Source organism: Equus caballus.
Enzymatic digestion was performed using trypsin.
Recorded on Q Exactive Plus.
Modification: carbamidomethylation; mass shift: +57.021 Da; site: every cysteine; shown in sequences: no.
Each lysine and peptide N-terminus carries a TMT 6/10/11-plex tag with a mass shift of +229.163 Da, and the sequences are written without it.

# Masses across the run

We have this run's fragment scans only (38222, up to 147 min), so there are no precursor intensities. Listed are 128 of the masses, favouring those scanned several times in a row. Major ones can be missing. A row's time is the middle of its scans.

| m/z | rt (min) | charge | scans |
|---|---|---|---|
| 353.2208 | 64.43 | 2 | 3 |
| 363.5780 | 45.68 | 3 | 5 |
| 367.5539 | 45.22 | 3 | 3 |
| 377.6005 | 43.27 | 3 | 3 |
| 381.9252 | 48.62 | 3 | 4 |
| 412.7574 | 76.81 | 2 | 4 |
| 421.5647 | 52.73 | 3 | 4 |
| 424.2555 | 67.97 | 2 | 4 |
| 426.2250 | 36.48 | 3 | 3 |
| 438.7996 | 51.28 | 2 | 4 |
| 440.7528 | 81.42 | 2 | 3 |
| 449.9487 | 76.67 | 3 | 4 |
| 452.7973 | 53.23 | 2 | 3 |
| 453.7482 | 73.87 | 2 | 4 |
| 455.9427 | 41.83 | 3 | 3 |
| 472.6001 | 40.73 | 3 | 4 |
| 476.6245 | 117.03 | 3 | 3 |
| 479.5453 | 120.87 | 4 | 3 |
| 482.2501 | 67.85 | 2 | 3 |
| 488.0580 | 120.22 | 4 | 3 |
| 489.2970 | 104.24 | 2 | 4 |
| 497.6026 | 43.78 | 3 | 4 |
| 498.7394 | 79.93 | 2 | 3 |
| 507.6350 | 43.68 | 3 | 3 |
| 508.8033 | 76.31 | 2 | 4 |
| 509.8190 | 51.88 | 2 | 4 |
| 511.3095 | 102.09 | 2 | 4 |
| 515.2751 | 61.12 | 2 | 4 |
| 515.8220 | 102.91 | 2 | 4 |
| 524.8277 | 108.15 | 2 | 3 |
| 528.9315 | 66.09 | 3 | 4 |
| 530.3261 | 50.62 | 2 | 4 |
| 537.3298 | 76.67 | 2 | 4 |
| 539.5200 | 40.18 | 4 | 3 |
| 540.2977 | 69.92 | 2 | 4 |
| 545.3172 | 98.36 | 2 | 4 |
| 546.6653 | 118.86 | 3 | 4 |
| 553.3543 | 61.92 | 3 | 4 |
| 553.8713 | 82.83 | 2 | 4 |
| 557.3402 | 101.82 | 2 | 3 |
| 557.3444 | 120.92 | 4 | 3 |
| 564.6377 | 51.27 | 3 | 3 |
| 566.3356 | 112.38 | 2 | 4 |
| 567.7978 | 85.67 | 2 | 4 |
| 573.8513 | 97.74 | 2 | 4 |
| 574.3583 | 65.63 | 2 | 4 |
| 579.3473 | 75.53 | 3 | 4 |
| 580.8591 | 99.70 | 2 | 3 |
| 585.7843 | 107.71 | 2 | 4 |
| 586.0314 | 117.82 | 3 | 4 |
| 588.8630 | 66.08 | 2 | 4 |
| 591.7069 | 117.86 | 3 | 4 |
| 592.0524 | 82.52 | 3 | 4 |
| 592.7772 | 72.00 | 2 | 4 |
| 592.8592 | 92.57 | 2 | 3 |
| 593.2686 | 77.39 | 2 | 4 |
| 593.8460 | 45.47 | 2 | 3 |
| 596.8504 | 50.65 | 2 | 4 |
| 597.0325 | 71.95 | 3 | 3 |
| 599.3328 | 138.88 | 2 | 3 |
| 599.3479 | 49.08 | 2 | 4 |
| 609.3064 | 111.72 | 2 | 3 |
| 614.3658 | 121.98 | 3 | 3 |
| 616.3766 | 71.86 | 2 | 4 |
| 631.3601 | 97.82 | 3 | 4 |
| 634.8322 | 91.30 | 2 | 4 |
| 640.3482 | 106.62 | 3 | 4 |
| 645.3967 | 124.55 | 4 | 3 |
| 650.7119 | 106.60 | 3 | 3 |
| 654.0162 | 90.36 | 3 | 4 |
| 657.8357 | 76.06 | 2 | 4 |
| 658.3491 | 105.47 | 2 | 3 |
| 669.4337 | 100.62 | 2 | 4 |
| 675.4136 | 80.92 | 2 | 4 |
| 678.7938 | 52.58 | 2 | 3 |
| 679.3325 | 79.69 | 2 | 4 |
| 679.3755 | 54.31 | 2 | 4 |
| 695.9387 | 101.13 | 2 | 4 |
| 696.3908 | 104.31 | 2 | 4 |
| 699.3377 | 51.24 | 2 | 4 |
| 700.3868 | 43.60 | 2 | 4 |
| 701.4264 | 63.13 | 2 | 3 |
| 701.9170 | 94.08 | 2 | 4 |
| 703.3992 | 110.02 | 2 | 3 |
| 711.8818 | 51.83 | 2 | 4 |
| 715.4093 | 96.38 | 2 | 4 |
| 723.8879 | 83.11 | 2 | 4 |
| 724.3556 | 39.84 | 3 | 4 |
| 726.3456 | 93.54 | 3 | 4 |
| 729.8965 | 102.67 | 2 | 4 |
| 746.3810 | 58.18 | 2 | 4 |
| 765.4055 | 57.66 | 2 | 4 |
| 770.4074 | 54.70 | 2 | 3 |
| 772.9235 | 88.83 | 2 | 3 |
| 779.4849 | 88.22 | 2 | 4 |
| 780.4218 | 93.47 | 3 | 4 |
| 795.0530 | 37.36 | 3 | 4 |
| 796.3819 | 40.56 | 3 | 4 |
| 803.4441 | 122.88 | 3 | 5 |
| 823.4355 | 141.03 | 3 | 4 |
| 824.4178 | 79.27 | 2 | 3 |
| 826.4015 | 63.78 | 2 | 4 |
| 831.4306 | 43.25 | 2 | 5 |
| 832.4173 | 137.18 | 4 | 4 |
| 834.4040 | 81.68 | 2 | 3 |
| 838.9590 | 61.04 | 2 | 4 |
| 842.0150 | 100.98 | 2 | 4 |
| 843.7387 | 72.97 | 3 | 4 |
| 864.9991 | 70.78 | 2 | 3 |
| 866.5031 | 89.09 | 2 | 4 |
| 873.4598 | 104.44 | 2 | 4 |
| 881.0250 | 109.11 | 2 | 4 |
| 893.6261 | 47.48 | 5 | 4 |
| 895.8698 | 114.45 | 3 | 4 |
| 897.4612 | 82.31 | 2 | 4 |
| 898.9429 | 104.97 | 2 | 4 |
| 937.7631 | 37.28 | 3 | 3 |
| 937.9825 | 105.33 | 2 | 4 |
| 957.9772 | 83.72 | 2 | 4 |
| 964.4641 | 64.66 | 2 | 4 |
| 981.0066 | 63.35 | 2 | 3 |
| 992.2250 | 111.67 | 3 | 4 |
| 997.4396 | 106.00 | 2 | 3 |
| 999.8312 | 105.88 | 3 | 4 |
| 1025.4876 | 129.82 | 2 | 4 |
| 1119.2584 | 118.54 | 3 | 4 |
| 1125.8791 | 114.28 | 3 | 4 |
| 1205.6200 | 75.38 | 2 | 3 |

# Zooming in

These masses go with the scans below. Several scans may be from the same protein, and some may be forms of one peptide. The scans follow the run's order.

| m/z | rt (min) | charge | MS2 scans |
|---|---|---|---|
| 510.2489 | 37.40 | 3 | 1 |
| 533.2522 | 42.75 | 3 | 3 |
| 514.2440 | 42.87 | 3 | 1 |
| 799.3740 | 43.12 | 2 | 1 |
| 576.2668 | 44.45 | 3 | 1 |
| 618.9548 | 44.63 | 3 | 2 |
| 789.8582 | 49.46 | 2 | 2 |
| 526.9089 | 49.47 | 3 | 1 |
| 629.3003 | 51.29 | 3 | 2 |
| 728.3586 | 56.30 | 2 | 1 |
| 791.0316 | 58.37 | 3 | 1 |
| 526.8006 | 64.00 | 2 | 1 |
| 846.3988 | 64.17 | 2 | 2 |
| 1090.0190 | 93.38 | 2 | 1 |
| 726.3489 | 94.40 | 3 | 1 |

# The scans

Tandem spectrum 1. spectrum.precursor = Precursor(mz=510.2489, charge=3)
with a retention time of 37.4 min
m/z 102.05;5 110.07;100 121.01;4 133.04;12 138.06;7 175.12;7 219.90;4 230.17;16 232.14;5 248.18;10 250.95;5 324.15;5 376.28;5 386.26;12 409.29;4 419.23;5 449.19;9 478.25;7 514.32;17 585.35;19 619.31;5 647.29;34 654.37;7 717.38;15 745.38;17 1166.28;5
Fragment assignments:
imm. H: 110.07
y6: 647.29
b4: 585.35
b3: 514.32
b5: 745.38
intact tag: 230.17
a5: 717.38
b2: 386.26
imm. C(cam): 133.04
y4: 449.19
y1: 175.12
y6++: 324.15
y2: 232.14
ID: GVQACHPTGCGR (99%)

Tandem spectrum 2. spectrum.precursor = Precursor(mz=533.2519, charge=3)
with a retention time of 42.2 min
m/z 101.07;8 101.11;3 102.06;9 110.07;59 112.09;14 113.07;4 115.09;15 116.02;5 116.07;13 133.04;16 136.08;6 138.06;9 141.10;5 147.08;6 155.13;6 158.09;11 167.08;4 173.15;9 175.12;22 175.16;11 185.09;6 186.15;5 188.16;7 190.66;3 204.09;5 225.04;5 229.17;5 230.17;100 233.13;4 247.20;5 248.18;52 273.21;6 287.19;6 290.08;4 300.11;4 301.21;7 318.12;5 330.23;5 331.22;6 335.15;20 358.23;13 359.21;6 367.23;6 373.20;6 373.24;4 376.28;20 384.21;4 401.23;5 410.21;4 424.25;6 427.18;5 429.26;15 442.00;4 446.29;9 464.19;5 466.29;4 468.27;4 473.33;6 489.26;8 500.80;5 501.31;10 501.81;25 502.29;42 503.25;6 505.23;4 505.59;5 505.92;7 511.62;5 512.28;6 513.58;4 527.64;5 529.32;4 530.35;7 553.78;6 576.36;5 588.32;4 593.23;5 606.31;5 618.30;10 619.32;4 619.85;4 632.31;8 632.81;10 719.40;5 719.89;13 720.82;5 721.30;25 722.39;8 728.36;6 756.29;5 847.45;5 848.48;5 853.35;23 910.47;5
Fragment assignments:
intact tag: 230.17
y6: 853.35
y1: 175.12
y2: 335.15
imm. C(cam): 133.04
b3: 429.26
imm. R-NH3: 112.09
b2: 358.23
y1-NH3: 158.09
b9++ isotope: 632.81
imm. E: 102.06
b9++: 632.31
b5++: 373.20
b5-NH3: 728.36
imm. Y: 136.08
b1: 287.19
y4: 593.23
y6++: 427.18
y5: 756.29
y2-NH3: 318.12
y3: 464.19
a2: 330.23
y7++: 505.23
ID: GAACRPYEECR (99%)

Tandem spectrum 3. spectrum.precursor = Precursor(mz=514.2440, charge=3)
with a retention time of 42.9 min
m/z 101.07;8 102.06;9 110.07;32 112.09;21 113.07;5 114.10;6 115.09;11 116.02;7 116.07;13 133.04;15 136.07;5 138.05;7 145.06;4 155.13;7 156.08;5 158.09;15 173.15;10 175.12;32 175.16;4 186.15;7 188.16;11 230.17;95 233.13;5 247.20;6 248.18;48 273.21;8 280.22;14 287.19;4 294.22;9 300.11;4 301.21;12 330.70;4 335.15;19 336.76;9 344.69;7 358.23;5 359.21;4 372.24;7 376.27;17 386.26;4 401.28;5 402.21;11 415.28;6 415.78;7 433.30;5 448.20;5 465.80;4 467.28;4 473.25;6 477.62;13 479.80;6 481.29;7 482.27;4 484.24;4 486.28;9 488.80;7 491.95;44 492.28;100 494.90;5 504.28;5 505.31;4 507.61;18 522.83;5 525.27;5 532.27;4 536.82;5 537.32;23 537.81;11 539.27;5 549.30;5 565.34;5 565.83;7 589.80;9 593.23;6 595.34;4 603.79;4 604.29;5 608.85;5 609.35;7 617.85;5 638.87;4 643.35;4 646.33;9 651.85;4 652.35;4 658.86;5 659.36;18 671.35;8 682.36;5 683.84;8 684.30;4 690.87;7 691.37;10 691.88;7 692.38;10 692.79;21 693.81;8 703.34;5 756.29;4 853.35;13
Compared with scan 2, this peptide measures about 57.02 Da lighter. Recurring here: scan 2's y1, y2, y4, y5 and y6. Moved by the same mass, divided by the ion's charge: that scan's b2 to 301.21 (b1 here), b3 to 372.24 (b2 here), b5++ to 344.69 (b4++ here), b9++ to 603.79 (b8++ here).
Fragment assignments:
intact tag: 230.17
y1: 175.12
imm. R-NH3: 112.09
y2: 335.15
y1-NH3: 158.09
imm. C(cam): 133.04
y6: 853.35
b1: 301.21
imm. E: 102.06
b4-NH3: 671.35
a1: 273.21
b2: 372.24
b4++: 344.69
y4: 593.23
imm. Y: 136.07
b7++: 539.27
b8++ isotope: 604.29
a3: 504.28
b3: 532.27
b8++: 603.79
y5: 756.29
ID: AACRPYEECR (90%)

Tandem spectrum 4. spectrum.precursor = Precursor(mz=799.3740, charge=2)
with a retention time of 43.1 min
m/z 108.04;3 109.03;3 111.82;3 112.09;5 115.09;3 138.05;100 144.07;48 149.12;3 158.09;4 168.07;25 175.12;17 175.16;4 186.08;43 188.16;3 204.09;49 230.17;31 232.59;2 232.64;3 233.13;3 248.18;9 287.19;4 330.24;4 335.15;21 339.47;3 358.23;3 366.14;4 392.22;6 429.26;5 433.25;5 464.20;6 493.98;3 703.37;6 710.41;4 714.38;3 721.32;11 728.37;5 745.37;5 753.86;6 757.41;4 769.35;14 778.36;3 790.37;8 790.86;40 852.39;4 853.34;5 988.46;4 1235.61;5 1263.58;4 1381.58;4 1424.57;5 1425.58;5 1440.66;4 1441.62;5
The same neutral mass as scan 2, at another charge. Shared peaks include scan 2's b1, b2, b3, y1, y2, y3 and y6.
Fragment assignments:
precursor-NH3++: 790.86
intact tag: 230.17
y2: 335.15
y1: 175.12
precursor-H2O++: 790.37
y3: 464.20
y6: 853.34
imm. R-NH3: 112.09
b3: 429.26
b5-NH3: 728.37
b9: 1263.58
b1: 287.19
a2: 330.24
y1-NH3: 158.09
b2: 358.23
ID: GAACRPYEECR (99%)

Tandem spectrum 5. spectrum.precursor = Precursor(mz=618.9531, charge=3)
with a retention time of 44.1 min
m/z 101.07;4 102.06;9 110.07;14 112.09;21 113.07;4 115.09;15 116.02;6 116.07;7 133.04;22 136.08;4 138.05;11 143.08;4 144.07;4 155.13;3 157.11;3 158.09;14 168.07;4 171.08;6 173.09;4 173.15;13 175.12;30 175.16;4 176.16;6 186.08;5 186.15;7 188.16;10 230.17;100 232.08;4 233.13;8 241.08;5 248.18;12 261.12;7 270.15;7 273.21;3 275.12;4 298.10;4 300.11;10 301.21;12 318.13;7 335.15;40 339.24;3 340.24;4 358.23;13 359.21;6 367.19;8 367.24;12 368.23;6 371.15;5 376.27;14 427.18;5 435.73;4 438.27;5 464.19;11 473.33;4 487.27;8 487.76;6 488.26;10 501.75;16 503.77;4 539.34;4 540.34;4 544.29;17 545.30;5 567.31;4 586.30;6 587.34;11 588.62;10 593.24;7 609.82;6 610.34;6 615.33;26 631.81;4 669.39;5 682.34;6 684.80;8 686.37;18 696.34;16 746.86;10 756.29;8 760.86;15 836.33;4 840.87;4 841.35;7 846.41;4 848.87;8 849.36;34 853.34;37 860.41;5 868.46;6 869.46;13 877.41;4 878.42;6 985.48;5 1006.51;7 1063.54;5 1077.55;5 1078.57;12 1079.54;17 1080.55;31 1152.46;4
Relative to scan 2, the neutral mass is about 257.10 Da heavier. The peaks in common include scan 2's y1, y2, y3, y4, y5, y6 and y6++. Moved by the same mass, divided by the ion's charge: that scan's b1 to 544.29 (b3 here), b2 to 615.33 (b4 here), b3 to 686.37 (b5 here), b5++ to 501.75 (b7++ here), b9++ to 760.86 (b11++ here).
Fragment assignments:
intact tag: 230.17
y2: 335.15
y6: 853.34
y1: 175.12
b4: 615.33
imm. C(cam): 133.04
imm. R-NH3: 112.09
b5: 686.37
b3: 544.29
b10++: 696.34
b7++: 501.75
b11++: 760.86
y1-NH3: 158.09
b1: 358.23
y3: 464.19
imm. E: 102.06
y5: 756.29
y11++: 684.80
b2: 487.27
y2-NH3: 318.13
y4: 593.24
y6++: 427.18
b7-NH3: 985.48
y8-NH3: 1152.46
y6-NH3: 836.33
imm. Q: 101.07
b12++: 840.87
b6: 846.41
b9++: 631.81
imm. Y: 136.08
y1-H2O: 157.11
ID: QEGAACRPYEECR (99%)

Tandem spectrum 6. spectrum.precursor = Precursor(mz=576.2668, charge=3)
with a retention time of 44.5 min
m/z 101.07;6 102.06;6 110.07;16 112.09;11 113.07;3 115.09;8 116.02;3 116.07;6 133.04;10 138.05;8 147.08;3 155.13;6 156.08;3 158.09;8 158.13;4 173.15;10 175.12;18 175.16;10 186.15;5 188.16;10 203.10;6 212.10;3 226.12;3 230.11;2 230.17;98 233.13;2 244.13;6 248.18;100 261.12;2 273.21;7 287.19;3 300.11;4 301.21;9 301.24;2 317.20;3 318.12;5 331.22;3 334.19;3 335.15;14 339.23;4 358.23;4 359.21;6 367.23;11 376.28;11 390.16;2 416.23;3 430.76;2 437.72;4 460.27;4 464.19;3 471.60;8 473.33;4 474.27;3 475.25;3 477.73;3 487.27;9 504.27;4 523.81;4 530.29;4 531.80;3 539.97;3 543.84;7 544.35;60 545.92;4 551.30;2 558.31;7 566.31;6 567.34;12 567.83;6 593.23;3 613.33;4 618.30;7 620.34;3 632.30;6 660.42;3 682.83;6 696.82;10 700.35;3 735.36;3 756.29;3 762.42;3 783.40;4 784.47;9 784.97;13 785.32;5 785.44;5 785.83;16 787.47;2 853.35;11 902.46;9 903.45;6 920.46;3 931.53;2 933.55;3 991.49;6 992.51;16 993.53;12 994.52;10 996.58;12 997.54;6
Compared with scan 5, the neutral mass is about 128.06 Da lighter. Shared peaks include scan 5's y1, y2, y3, y4, y5 and y6. Shifted by that mass, divided by the ion's charge: that scan's b2 to 359.21 (b1 here), b3 to 416.23 (b2 here), b4 to 487.27 (b3 here), b5 to 558.31 (b4 here), b7++ to 437.72 (b6++ here).
Fragment assignments:
intact tag: 230.17
y1: 175.12
y2: 335.15
y6: 853.35
imm. R-NH3: 112.09
imm. C(cam): 133.04
b10++: 696.82
b3: 487.27
y1-NH3: 158.09
b4: 558.31
imm. E: 102.06
b1: 359.21
b9++: 632.30
y2-NH3: 318.12
b6++: 437.72
b2: 416.23
a1: 331.22
y5: 756.29
y3: 464.19
y4: 593.23
b7-NH3++: 477.73
ID: EGAACRPYEECR (90%)

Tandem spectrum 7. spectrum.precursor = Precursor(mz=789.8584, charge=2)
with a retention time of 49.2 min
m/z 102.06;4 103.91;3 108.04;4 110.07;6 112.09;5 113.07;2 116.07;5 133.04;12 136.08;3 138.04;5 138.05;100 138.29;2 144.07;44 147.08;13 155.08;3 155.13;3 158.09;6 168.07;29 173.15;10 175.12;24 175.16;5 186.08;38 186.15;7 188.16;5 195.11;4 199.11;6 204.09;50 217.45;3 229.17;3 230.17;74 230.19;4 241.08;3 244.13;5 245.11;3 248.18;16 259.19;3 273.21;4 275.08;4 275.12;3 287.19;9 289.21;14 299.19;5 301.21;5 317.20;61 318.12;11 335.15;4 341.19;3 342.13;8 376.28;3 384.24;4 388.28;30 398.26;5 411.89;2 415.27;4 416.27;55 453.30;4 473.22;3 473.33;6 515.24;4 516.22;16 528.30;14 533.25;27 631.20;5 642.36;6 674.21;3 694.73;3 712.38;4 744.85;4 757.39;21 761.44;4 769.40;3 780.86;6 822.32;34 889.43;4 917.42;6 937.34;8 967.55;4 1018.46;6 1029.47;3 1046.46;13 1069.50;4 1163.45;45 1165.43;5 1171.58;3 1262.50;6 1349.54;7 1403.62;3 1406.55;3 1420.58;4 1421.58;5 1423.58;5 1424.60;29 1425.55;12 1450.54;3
Fragment assignments:
intact tag: 230.17
b1: 317.20
b2: 416.27
y9: 1163.45
y6: 822.32
a2: 388.28
y4: 533.25
y1: 175.12
b5: 757.39
y4-NH3: 516.22
a1: 289.21
b7: 1046.46
imm. C(cam): 133.04
y2-NH3: 318.12
int(PED): 342.13
y7: 937.34
b6: 917.42
a7: 1018.46
b4: 642.36
y10: 1262.50
precursor-H2O++: 780.86
y1-NH3: 158.09
int(PEDCE): 631.20
imm. R-NH3: 112.09
b2-H2O: 398.26
a6: 889.43
y4-H2O: 515.24
y2: 335.15
imm. E: 102.06
ID: SVPEDCEPTCR (99%)

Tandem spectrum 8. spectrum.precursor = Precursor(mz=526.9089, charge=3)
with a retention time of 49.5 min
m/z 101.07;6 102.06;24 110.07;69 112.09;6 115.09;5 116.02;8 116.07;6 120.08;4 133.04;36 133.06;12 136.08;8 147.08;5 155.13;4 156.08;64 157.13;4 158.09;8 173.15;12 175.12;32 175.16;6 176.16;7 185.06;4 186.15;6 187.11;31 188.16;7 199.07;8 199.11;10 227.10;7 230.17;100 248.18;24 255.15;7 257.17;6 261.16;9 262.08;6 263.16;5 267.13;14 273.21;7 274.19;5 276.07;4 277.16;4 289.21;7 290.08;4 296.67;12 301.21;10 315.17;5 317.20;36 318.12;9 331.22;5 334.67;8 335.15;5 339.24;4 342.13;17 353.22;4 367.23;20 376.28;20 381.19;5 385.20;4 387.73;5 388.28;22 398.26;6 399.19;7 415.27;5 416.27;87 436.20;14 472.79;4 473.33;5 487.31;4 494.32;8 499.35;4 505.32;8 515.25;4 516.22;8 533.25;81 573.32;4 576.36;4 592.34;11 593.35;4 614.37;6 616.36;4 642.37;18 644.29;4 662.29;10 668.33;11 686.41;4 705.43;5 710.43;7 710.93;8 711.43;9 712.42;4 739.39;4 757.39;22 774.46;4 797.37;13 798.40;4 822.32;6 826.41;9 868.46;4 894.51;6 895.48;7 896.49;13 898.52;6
Same neutral mass as scan 7, at another charge and at about the same time. The peaks in common include scan 7's b1, b2, b4, b5, y1, y2, y4 and y6.
Fragment assignments:
intact tag: 230.17
b2: 416.27
y4: 533.25
imm. C(cam): 133.04
b1: 317.20
y1: 175.12
imm. E: 102.06
a2: 388.28
b5: 757.39
b4: 642.37
int(PED): 342.13
y4++: 267.13
y3: 436.20
y5: 662.29
y2-NH3: 318.12
y1-NH3: 158.09
y4-NH3: 516.22
a1: 289.21
a4: 614.37
b2-H2O: 398.26
y6: 822.32
imm. R-NH3: 112.09
y2: 335.15
b5-H2O: 739.39
ID: SVPEDCEPTCR (99%)

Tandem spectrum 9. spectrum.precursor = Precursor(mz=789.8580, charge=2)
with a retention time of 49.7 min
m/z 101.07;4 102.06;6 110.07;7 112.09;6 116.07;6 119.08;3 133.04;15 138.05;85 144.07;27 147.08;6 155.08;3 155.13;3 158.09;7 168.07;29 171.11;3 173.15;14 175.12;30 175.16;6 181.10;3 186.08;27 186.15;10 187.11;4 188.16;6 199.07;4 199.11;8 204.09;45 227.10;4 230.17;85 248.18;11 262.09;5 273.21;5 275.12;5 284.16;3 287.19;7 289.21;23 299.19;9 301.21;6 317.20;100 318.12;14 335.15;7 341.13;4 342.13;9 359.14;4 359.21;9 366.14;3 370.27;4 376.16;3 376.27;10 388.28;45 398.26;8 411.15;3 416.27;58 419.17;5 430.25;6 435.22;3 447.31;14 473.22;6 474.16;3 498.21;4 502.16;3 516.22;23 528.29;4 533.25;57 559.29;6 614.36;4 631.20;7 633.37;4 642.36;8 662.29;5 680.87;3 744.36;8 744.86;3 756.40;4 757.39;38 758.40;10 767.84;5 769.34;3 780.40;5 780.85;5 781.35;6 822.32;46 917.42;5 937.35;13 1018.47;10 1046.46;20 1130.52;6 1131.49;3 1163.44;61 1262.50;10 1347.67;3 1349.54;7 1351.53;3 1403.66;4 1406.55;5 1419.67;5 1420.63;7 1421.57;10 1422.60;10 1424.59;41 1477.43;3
The same precursor as scan 7. Shared peaks include that scan's b7, y1, y2, y4, y6, y7, y9 and y10.
Fragment assignments:
b1: 317.20
intact tag: 230.17
y9: 1163.44
b2: 416.27
y4: 533.25
y6: 822.32
a2: 388.28
b5: 757.39
y1: 175.12
y4-NH3: 516.22
a1: 289.21
b7: 1046.46
imm. C(cam): 133.04
y2-NH3: 318.12
y7: 937.35
a7: 1018.47
y10: 1262.50
int(PED): 342.13
b2-H2O: 398.26
b4: 642.36
int(PT): 199.11
y2: 335.15
y1-NH3: 158.09
int(PEDCE): 631.20
precursor-NH3++: 781.35
imm. E: 102.06
imm. R-NH3: 112.09
precursor-H2O++: 780.85
y3-NH3: 419.17
b6: 917.42
y5: 662.29
int(TC): 262.09
int(PTC): 359.14
int(PE): 227.10
int(PTC-H2O): 341.13
int(PT-H2O): 181.10
int(PT-CO): 171.11
int(PEDC): 502.16
ID: SVPEDCEPTCR (99%)

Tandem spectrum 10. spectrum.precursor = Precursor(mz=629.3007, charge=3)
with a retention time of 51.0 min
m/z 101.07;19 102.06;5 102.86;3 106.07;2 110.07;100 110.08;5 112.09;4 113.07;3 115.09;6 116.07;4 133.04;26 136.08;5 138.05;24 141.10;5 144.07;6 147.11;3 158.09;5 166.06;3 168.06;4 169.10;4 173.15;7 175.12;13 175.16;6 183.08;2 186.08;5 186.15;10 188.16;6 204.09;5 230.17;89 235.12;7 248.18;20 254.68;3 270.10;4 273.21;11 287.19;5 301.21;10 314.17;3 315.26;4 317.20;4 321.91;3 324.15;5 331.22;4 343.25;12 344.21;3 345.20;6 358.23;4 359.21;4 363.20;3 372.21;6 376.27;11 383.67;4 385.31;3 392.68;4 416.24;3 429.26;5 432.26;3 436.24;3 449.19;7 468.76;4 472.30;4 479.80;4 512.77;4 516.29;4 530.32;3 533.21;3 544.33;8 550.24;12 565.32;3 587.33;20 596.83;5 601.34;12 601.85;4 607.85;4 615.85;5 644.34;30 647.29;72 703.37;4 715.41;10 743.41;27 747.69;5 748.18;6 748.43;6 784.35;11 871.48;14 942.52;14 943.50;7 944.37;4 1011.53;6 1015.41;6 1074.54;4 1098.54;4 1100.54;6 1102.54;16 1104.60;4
Against scan 1, the neutral mass is about 357.16 Da heavier. The peaks in common include that scan's y1, y4, y6 and y6++. Moved by the same mass: scan 1's b2 to 743.41 (b5 here), b3 to 871.48 (b6 here), b4 to 942.52 (b7 here), b5 to 1102.54 (b8 here).
Fragment assignments:
imm. H: 110.07
intact tag: 230.17
y6: 647.29
b4: 644.34
b5: 743.41
imm. C(cam): 133.04
b3: 587.33
imm. Q: 101.07
b8: 1102.54
b6: 871.48
b7: 942.52
y1: 175.12
y5: 550.24
b1: 343.25
y7: 784.35
a5: 715.41
y4: 449.19
int(HP): 235.12
y9: 1015.41
y1-NH3: 158.09
imm. E: 102.06
y6++: 324.15
a1: 315.26
imm. R-NH3: 112.09
y7-H2O++: 383.67
a8: 1074.54
b2: 472.30
y7++: 392.68
y8: 944.37
y5-NH3: 533.21
ID: IEDGVQACHPTGCGR (99%)

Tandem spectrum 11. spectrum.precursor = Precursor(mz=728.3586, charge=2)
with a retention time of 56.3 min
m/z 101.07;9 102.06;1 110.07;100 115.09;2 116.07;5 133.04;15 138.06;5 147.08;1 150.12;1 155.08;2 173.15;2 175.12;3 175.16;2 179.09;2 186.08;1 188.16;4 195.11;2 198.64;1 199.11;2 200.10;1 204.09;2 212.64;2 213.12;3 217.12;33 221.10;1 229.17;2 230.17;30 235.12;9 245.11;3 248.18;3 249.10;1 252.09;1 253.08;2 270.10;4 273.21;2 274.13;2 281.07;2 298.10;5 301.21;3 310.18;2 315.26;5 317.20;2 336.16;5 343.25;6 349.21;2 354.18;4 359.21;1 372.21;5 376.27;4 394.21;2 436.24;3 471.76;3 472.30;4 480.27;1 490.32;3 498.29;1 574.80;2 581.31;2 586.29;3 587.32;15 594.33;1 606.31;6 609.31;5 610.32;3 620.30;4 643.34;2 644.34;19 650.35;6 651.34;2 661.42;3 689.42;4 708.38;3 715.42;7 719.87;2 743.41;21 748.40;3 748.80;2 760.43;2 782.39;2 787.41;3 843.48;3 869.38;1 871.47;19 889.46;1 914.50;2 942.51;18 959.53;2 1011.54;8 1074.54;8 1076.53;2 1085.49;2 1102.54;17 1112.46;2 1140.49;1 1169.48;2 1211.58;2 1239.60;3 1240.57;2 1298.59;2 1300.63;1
Compared with scan 10, the neutral mass is about 430.18 Da lighter. The peaks in common include that scan's b1, b3, b4, b5, b6, b7 and b8. Shifted by that mass: that scan's y6 to 217.12 (y2 here), y7 to 354.18 (y3 here).
Fragment assignments:
imm. H: 110.07
y2: 217.12
intact tag: 230.17
b5: 743.41
b4: 644.34
b6: 871.47
b7: 942.51
b8: 1102.54
imm. C(cam): 133.04
b3: 587.32
int(HP): 235.12
imm. Q: 101.07
a8: 1074.54
a5: 715.42
b1: 343.25
int(CH): 298.10
y3-H2O: 336.16
a1: 315.26
int(CH-CO): 270.10
y3: 354.18
b9++: 620.30
a6: 843.48
b9: 1239.60
y2-H2O: 199.11
int(QA): 200.10
y1-H2O: 102.06
ID: IEDGVQACHPT (99%)

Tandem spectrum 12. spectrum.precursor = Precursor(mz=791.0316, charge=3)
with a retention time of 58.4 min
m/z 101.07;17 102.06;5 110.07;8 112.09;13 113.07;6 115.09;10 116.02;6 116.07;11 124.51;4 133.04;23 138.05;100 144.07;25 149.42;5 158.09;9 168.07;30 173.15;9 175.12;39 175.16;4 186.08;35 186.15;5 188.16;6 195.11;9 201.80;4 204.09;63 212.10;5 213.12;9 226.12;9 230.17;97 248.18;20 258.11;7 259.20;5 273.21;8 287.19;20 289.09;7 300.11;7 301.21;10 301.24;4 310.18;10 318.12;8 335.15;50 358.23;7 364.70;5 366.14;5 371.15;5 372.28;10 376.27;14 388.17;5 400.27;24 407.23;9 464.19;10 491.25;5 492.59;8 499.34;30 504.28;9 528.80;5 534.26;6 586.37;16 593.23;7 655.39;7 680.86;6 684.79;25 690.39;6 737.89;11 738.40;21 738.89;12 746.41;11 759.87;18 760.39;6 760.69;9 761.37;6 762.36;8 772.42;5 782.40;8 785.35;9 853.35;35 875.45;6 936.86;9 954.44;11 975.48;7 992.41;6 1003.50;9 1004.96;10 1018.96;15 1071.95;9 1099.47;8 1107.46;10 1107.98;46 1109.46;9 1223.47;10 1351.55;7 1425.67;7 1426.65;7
Against scan 5, this peptide measures about 516.24 Da heavier. Recurring here: that scan's y1, y2, y3, y4, y6 and y11++. Moved by the same mass, divided by the ion's charge: scan 5's b2 to 1003.50 (b7 here), b7++ to 759.87 (b12++ here), b10++ to 954.44 (b15++ here), b11++ to 1018.96 (b16++ here).
Fragment assignments:
intact tag: 230.17
y2: 335.15
y1: 175.12
y6: 853.35
b3: 499.34
y11++: 684.79
b2: 400.27
imm. C(cam): 133.04
b1: 287.19
b12++: 759.87
imm. Q: 101.07
b4: 586.37
b16++: 1018.96
imm. R-NH3: 112.09
b5: 746.41
b15++: 954.44
y3: 464.19
a2: 372.28
y1-NH3: 158.09
y15++: 936.86
precursor-NH3+++: 785.35
b7: 1003.50
y2-NH3: 318.12
int(EGA): 258.11
y4: 593.23
y11-NH3: 1351.55
a1: 259.20
int(ACR): 388.17
imm. E: 102.06
ID: GLVSCQEGAACRPYEECR (99%)

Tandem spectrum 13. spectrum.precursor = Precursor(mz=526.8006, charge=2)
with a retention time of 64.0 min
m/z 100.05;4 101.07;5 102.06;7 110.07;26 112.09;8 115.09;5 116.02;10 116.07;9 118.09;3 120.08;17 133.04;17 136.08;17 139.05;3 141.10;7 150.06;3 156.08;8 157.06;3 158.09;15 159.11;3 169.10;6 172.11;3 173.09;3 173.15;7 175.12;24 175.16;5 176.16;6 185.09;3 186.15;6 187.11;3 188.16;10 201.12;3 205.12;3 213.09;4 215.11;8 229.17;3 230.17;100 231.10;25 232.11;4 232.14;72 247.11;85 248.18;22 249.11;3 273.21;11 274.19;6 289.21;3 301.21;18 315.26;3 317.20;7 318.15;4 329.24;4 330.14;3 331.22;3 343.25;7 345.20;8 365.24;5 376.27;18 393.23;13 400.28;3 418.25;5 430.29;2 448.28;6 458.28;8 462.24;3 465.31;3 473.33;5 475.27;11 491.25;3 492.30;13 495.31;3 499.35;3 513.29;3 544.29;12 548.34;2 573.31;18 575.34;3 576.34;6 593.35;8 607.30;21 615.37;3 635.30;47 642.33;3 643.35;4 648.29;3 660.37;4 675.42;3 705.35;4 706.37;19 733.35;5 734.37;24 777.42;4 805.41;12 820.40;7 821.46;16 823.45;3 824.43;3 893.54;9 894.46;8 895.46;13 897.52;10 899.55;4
Fragment assignments:
intact tag: 230.17
y2: 232.14
y1: 175.12
imm. Y: 136.08
b5: 821.46
y1-NH3: 158.09
b1: 393.23
b2: 492.30
b3: 593.35
y2-NH3: 215.11
imm. R-NH3: 112.09
a1: 365.24
y6: 660.37
y3-NH3: 330.14
b3-H2O: 575.34
ID: YVTLDGR (95%)

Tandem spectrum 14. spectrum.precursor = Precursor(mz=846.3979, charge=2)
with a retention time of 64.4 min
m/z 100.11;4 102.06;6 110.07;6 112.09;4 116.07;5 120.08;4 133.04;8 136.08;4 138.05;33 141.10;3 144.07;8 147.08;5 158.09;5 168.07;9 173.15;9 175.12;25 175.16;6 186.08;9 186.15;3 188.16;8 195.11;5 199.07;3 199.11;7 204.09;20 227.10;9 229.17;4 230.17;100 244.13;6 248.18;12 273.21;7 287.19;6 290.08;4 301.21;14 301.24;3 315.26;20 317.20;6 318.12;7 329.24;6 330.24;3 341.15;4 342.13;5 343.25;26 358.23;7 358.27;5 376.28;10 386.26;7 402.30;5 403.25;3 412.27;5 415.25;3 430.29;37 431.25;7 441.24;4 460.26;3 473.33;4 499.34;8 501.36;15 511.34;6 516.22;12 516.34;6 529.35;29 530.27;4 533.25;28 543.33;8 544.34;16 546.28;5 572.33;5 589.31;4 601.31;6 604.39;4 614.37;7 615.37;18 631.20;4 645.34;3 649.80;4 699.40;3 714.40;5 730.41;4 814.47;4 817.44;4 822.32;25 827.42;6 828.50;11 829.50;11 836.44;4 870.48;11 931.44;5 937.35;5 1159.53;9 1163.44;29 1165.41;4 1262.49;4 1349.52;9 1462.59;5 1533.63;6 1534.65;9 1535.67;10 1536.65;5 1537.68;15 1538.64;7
Relative to scan 8, the neutral mass is about 113.08 Da heavier. Recurring here: scan 8's y1, y4 and y6. Shifted by that mass: scan 8's b2 to 529.35 (b3 here), b5 to 870.48 (b6 here).
Fragment assignments:
intact tag: 230.17
b2: 430.29
b3: 529.35
y9: 1163.44
y4: 533.25
b1: 343.25
y1: 175.12
y6: 822.32
a1: 315.26
a3: 501.36
y4-NH3: 516.22
b6: 870.48
y11: 1349.52
b8: 1159.53
imm. C(cam): 133.04
y2-NH3: 318.12
imm. E: 102.06
b3-H2O: 511.34
int(PED): 342.13
y7: 937.35
b2-H2O: 412.27
a2: 402.30
y1-NH3: 158.09
y10: 1262.49
imm. R-NH3: 112.09
int(PEDCE): 631.20
ID: LSVPEDCEPTCR (99%)

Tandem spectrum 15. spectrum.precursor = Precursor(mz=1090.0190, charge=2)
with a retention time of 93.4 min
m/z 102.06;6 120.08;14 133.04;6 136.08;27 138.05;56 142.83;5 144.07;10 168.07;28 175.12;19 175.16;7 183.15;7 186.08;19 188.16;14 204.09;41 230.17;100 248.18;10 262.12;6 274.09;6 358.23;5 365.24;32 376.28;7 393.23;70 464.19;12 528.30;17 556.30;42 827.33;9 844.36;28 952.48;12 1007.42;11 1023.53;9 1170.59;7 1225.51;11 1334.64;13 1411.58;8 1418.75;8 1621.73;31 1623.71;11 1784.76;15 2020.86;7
Fragment assignments:
intact tag: 230.17
b1: 393.23
b2: 556.30
a1: 365.24
y14: 1621.73
y7: 844.36
imm. Y: 136.08
y1: 175.12
a2: 528.30
y15: 1784.76
imm. F: 120.08
y3: 464.19
b6: 952.48
y8: 1007.42
y10: 1225.51
y7-NH3: 827.33
b7: 1023.53
y12: 1411.58
b8: 1170.59
imm. C(cam): 133.04
imm. E: 102.06
ID: YYPLGEAFYPGPECER selected as M+2 (99%)

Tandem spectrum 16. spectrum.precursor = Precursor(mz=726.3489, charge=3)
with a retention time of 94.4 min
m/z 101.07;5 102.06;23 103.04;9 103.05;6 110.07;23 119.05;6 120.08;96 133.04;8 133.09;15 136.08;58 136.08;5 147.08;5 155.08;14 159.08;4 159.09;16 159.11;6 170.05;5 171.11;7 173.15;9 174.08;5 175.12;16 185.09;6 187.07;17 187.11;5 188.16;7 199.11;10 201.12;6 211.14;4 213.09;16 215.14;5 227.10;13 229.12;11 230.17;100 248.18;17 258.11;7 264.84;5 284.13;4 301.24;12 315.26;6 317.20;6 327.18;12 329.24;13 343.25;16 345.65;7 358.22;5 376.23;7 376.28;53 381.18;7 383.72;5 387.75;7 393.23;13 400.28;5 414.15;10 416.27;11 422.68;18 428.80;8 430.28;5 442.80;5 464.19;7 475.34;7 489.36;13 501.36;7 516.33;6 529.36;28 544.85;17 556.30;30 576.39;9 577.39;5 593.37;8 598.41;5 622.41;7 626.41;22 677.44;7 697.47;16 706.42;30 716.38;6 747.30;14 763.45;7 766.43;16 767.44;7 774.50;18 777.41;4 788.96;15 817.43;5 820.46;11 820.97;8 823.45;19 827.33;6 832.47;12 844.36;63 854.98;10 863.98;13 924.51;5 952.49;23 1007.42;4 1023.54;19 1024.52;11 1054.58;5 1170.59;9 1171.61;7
Fragment assignments:
intact tag: 230.17
imm. F: 120.08
y7: 844.36
imm. Y: 136.08
b2: 556.30
imm. E: 102.06
b6: 952.49
b5: 823.45
b7: 1023.54
y7++: 422.68
y1: 175.12
b4: 766.43
y6: 747.30
b1: 393.23
b8: 1170.59
imm. C(cam): 133.04
y5++: 345.65
y3: 464.19
int(GEA): 258.11
int(PGPE): 381.18
y7-NH3: 827.33
int(GPE): 284.13
y8: 1007.42
ID: YYPLGEAFYPGPECER (99%)

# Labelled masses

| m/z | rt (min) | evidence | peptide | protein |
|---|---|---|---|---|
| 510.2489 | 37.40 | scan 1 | GVQACHPTGCGR | FCGBP |
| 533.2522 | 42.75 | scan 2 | GAACRPYEECR | FCGBP |
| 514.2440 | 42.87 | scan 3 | AACRPYEECR | FCGBP |
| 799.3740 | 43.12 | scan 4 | GAACRPYEECR | FCGBP |
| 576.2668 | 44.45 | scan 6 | EGAACRPYEECR | FCGBP |
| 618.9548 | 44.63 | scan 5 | QEGAACRPYEECR | FCGBP |
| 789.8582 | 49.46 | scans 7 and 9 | SVPEDCEPTCR | FCGBP |
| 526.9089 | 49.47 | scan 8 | SVPEDCEPTCR | FCGBP |
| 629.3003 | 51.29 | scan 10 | IEDGVQACHPTGCGR | FCGBP |
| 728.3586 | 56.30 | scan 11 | IEDGVQACHPT | FCGBP |
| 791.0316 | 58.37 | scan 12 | GLVSCQEGAACRPYEECR | FCGBP |
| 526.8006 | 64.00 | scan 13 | YVTLDGR | FCGBP |
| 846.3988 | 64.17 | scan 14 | LSVPEDCEPTCR | FCGBP |
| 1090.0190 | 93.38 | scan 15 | YYPLGEAFYPGPECER selected as M+2 | FCGBP |
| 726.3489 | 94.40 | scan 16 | YYPLGEAFYPGPECER | FCGBP |

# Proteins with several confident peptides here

- Scans 1, 2, 3, 4, 5, 6, 7, 8, 9, 10, 11, 12, 13, 14, 15 and 16: 12 peptides of Fc gamma binding protein (FCGBP, A0A3Q2I7S8). These scans cover residues 2056-2067, 2097-2112, 2120-2152 and 2161-2167 of its 2702 residues.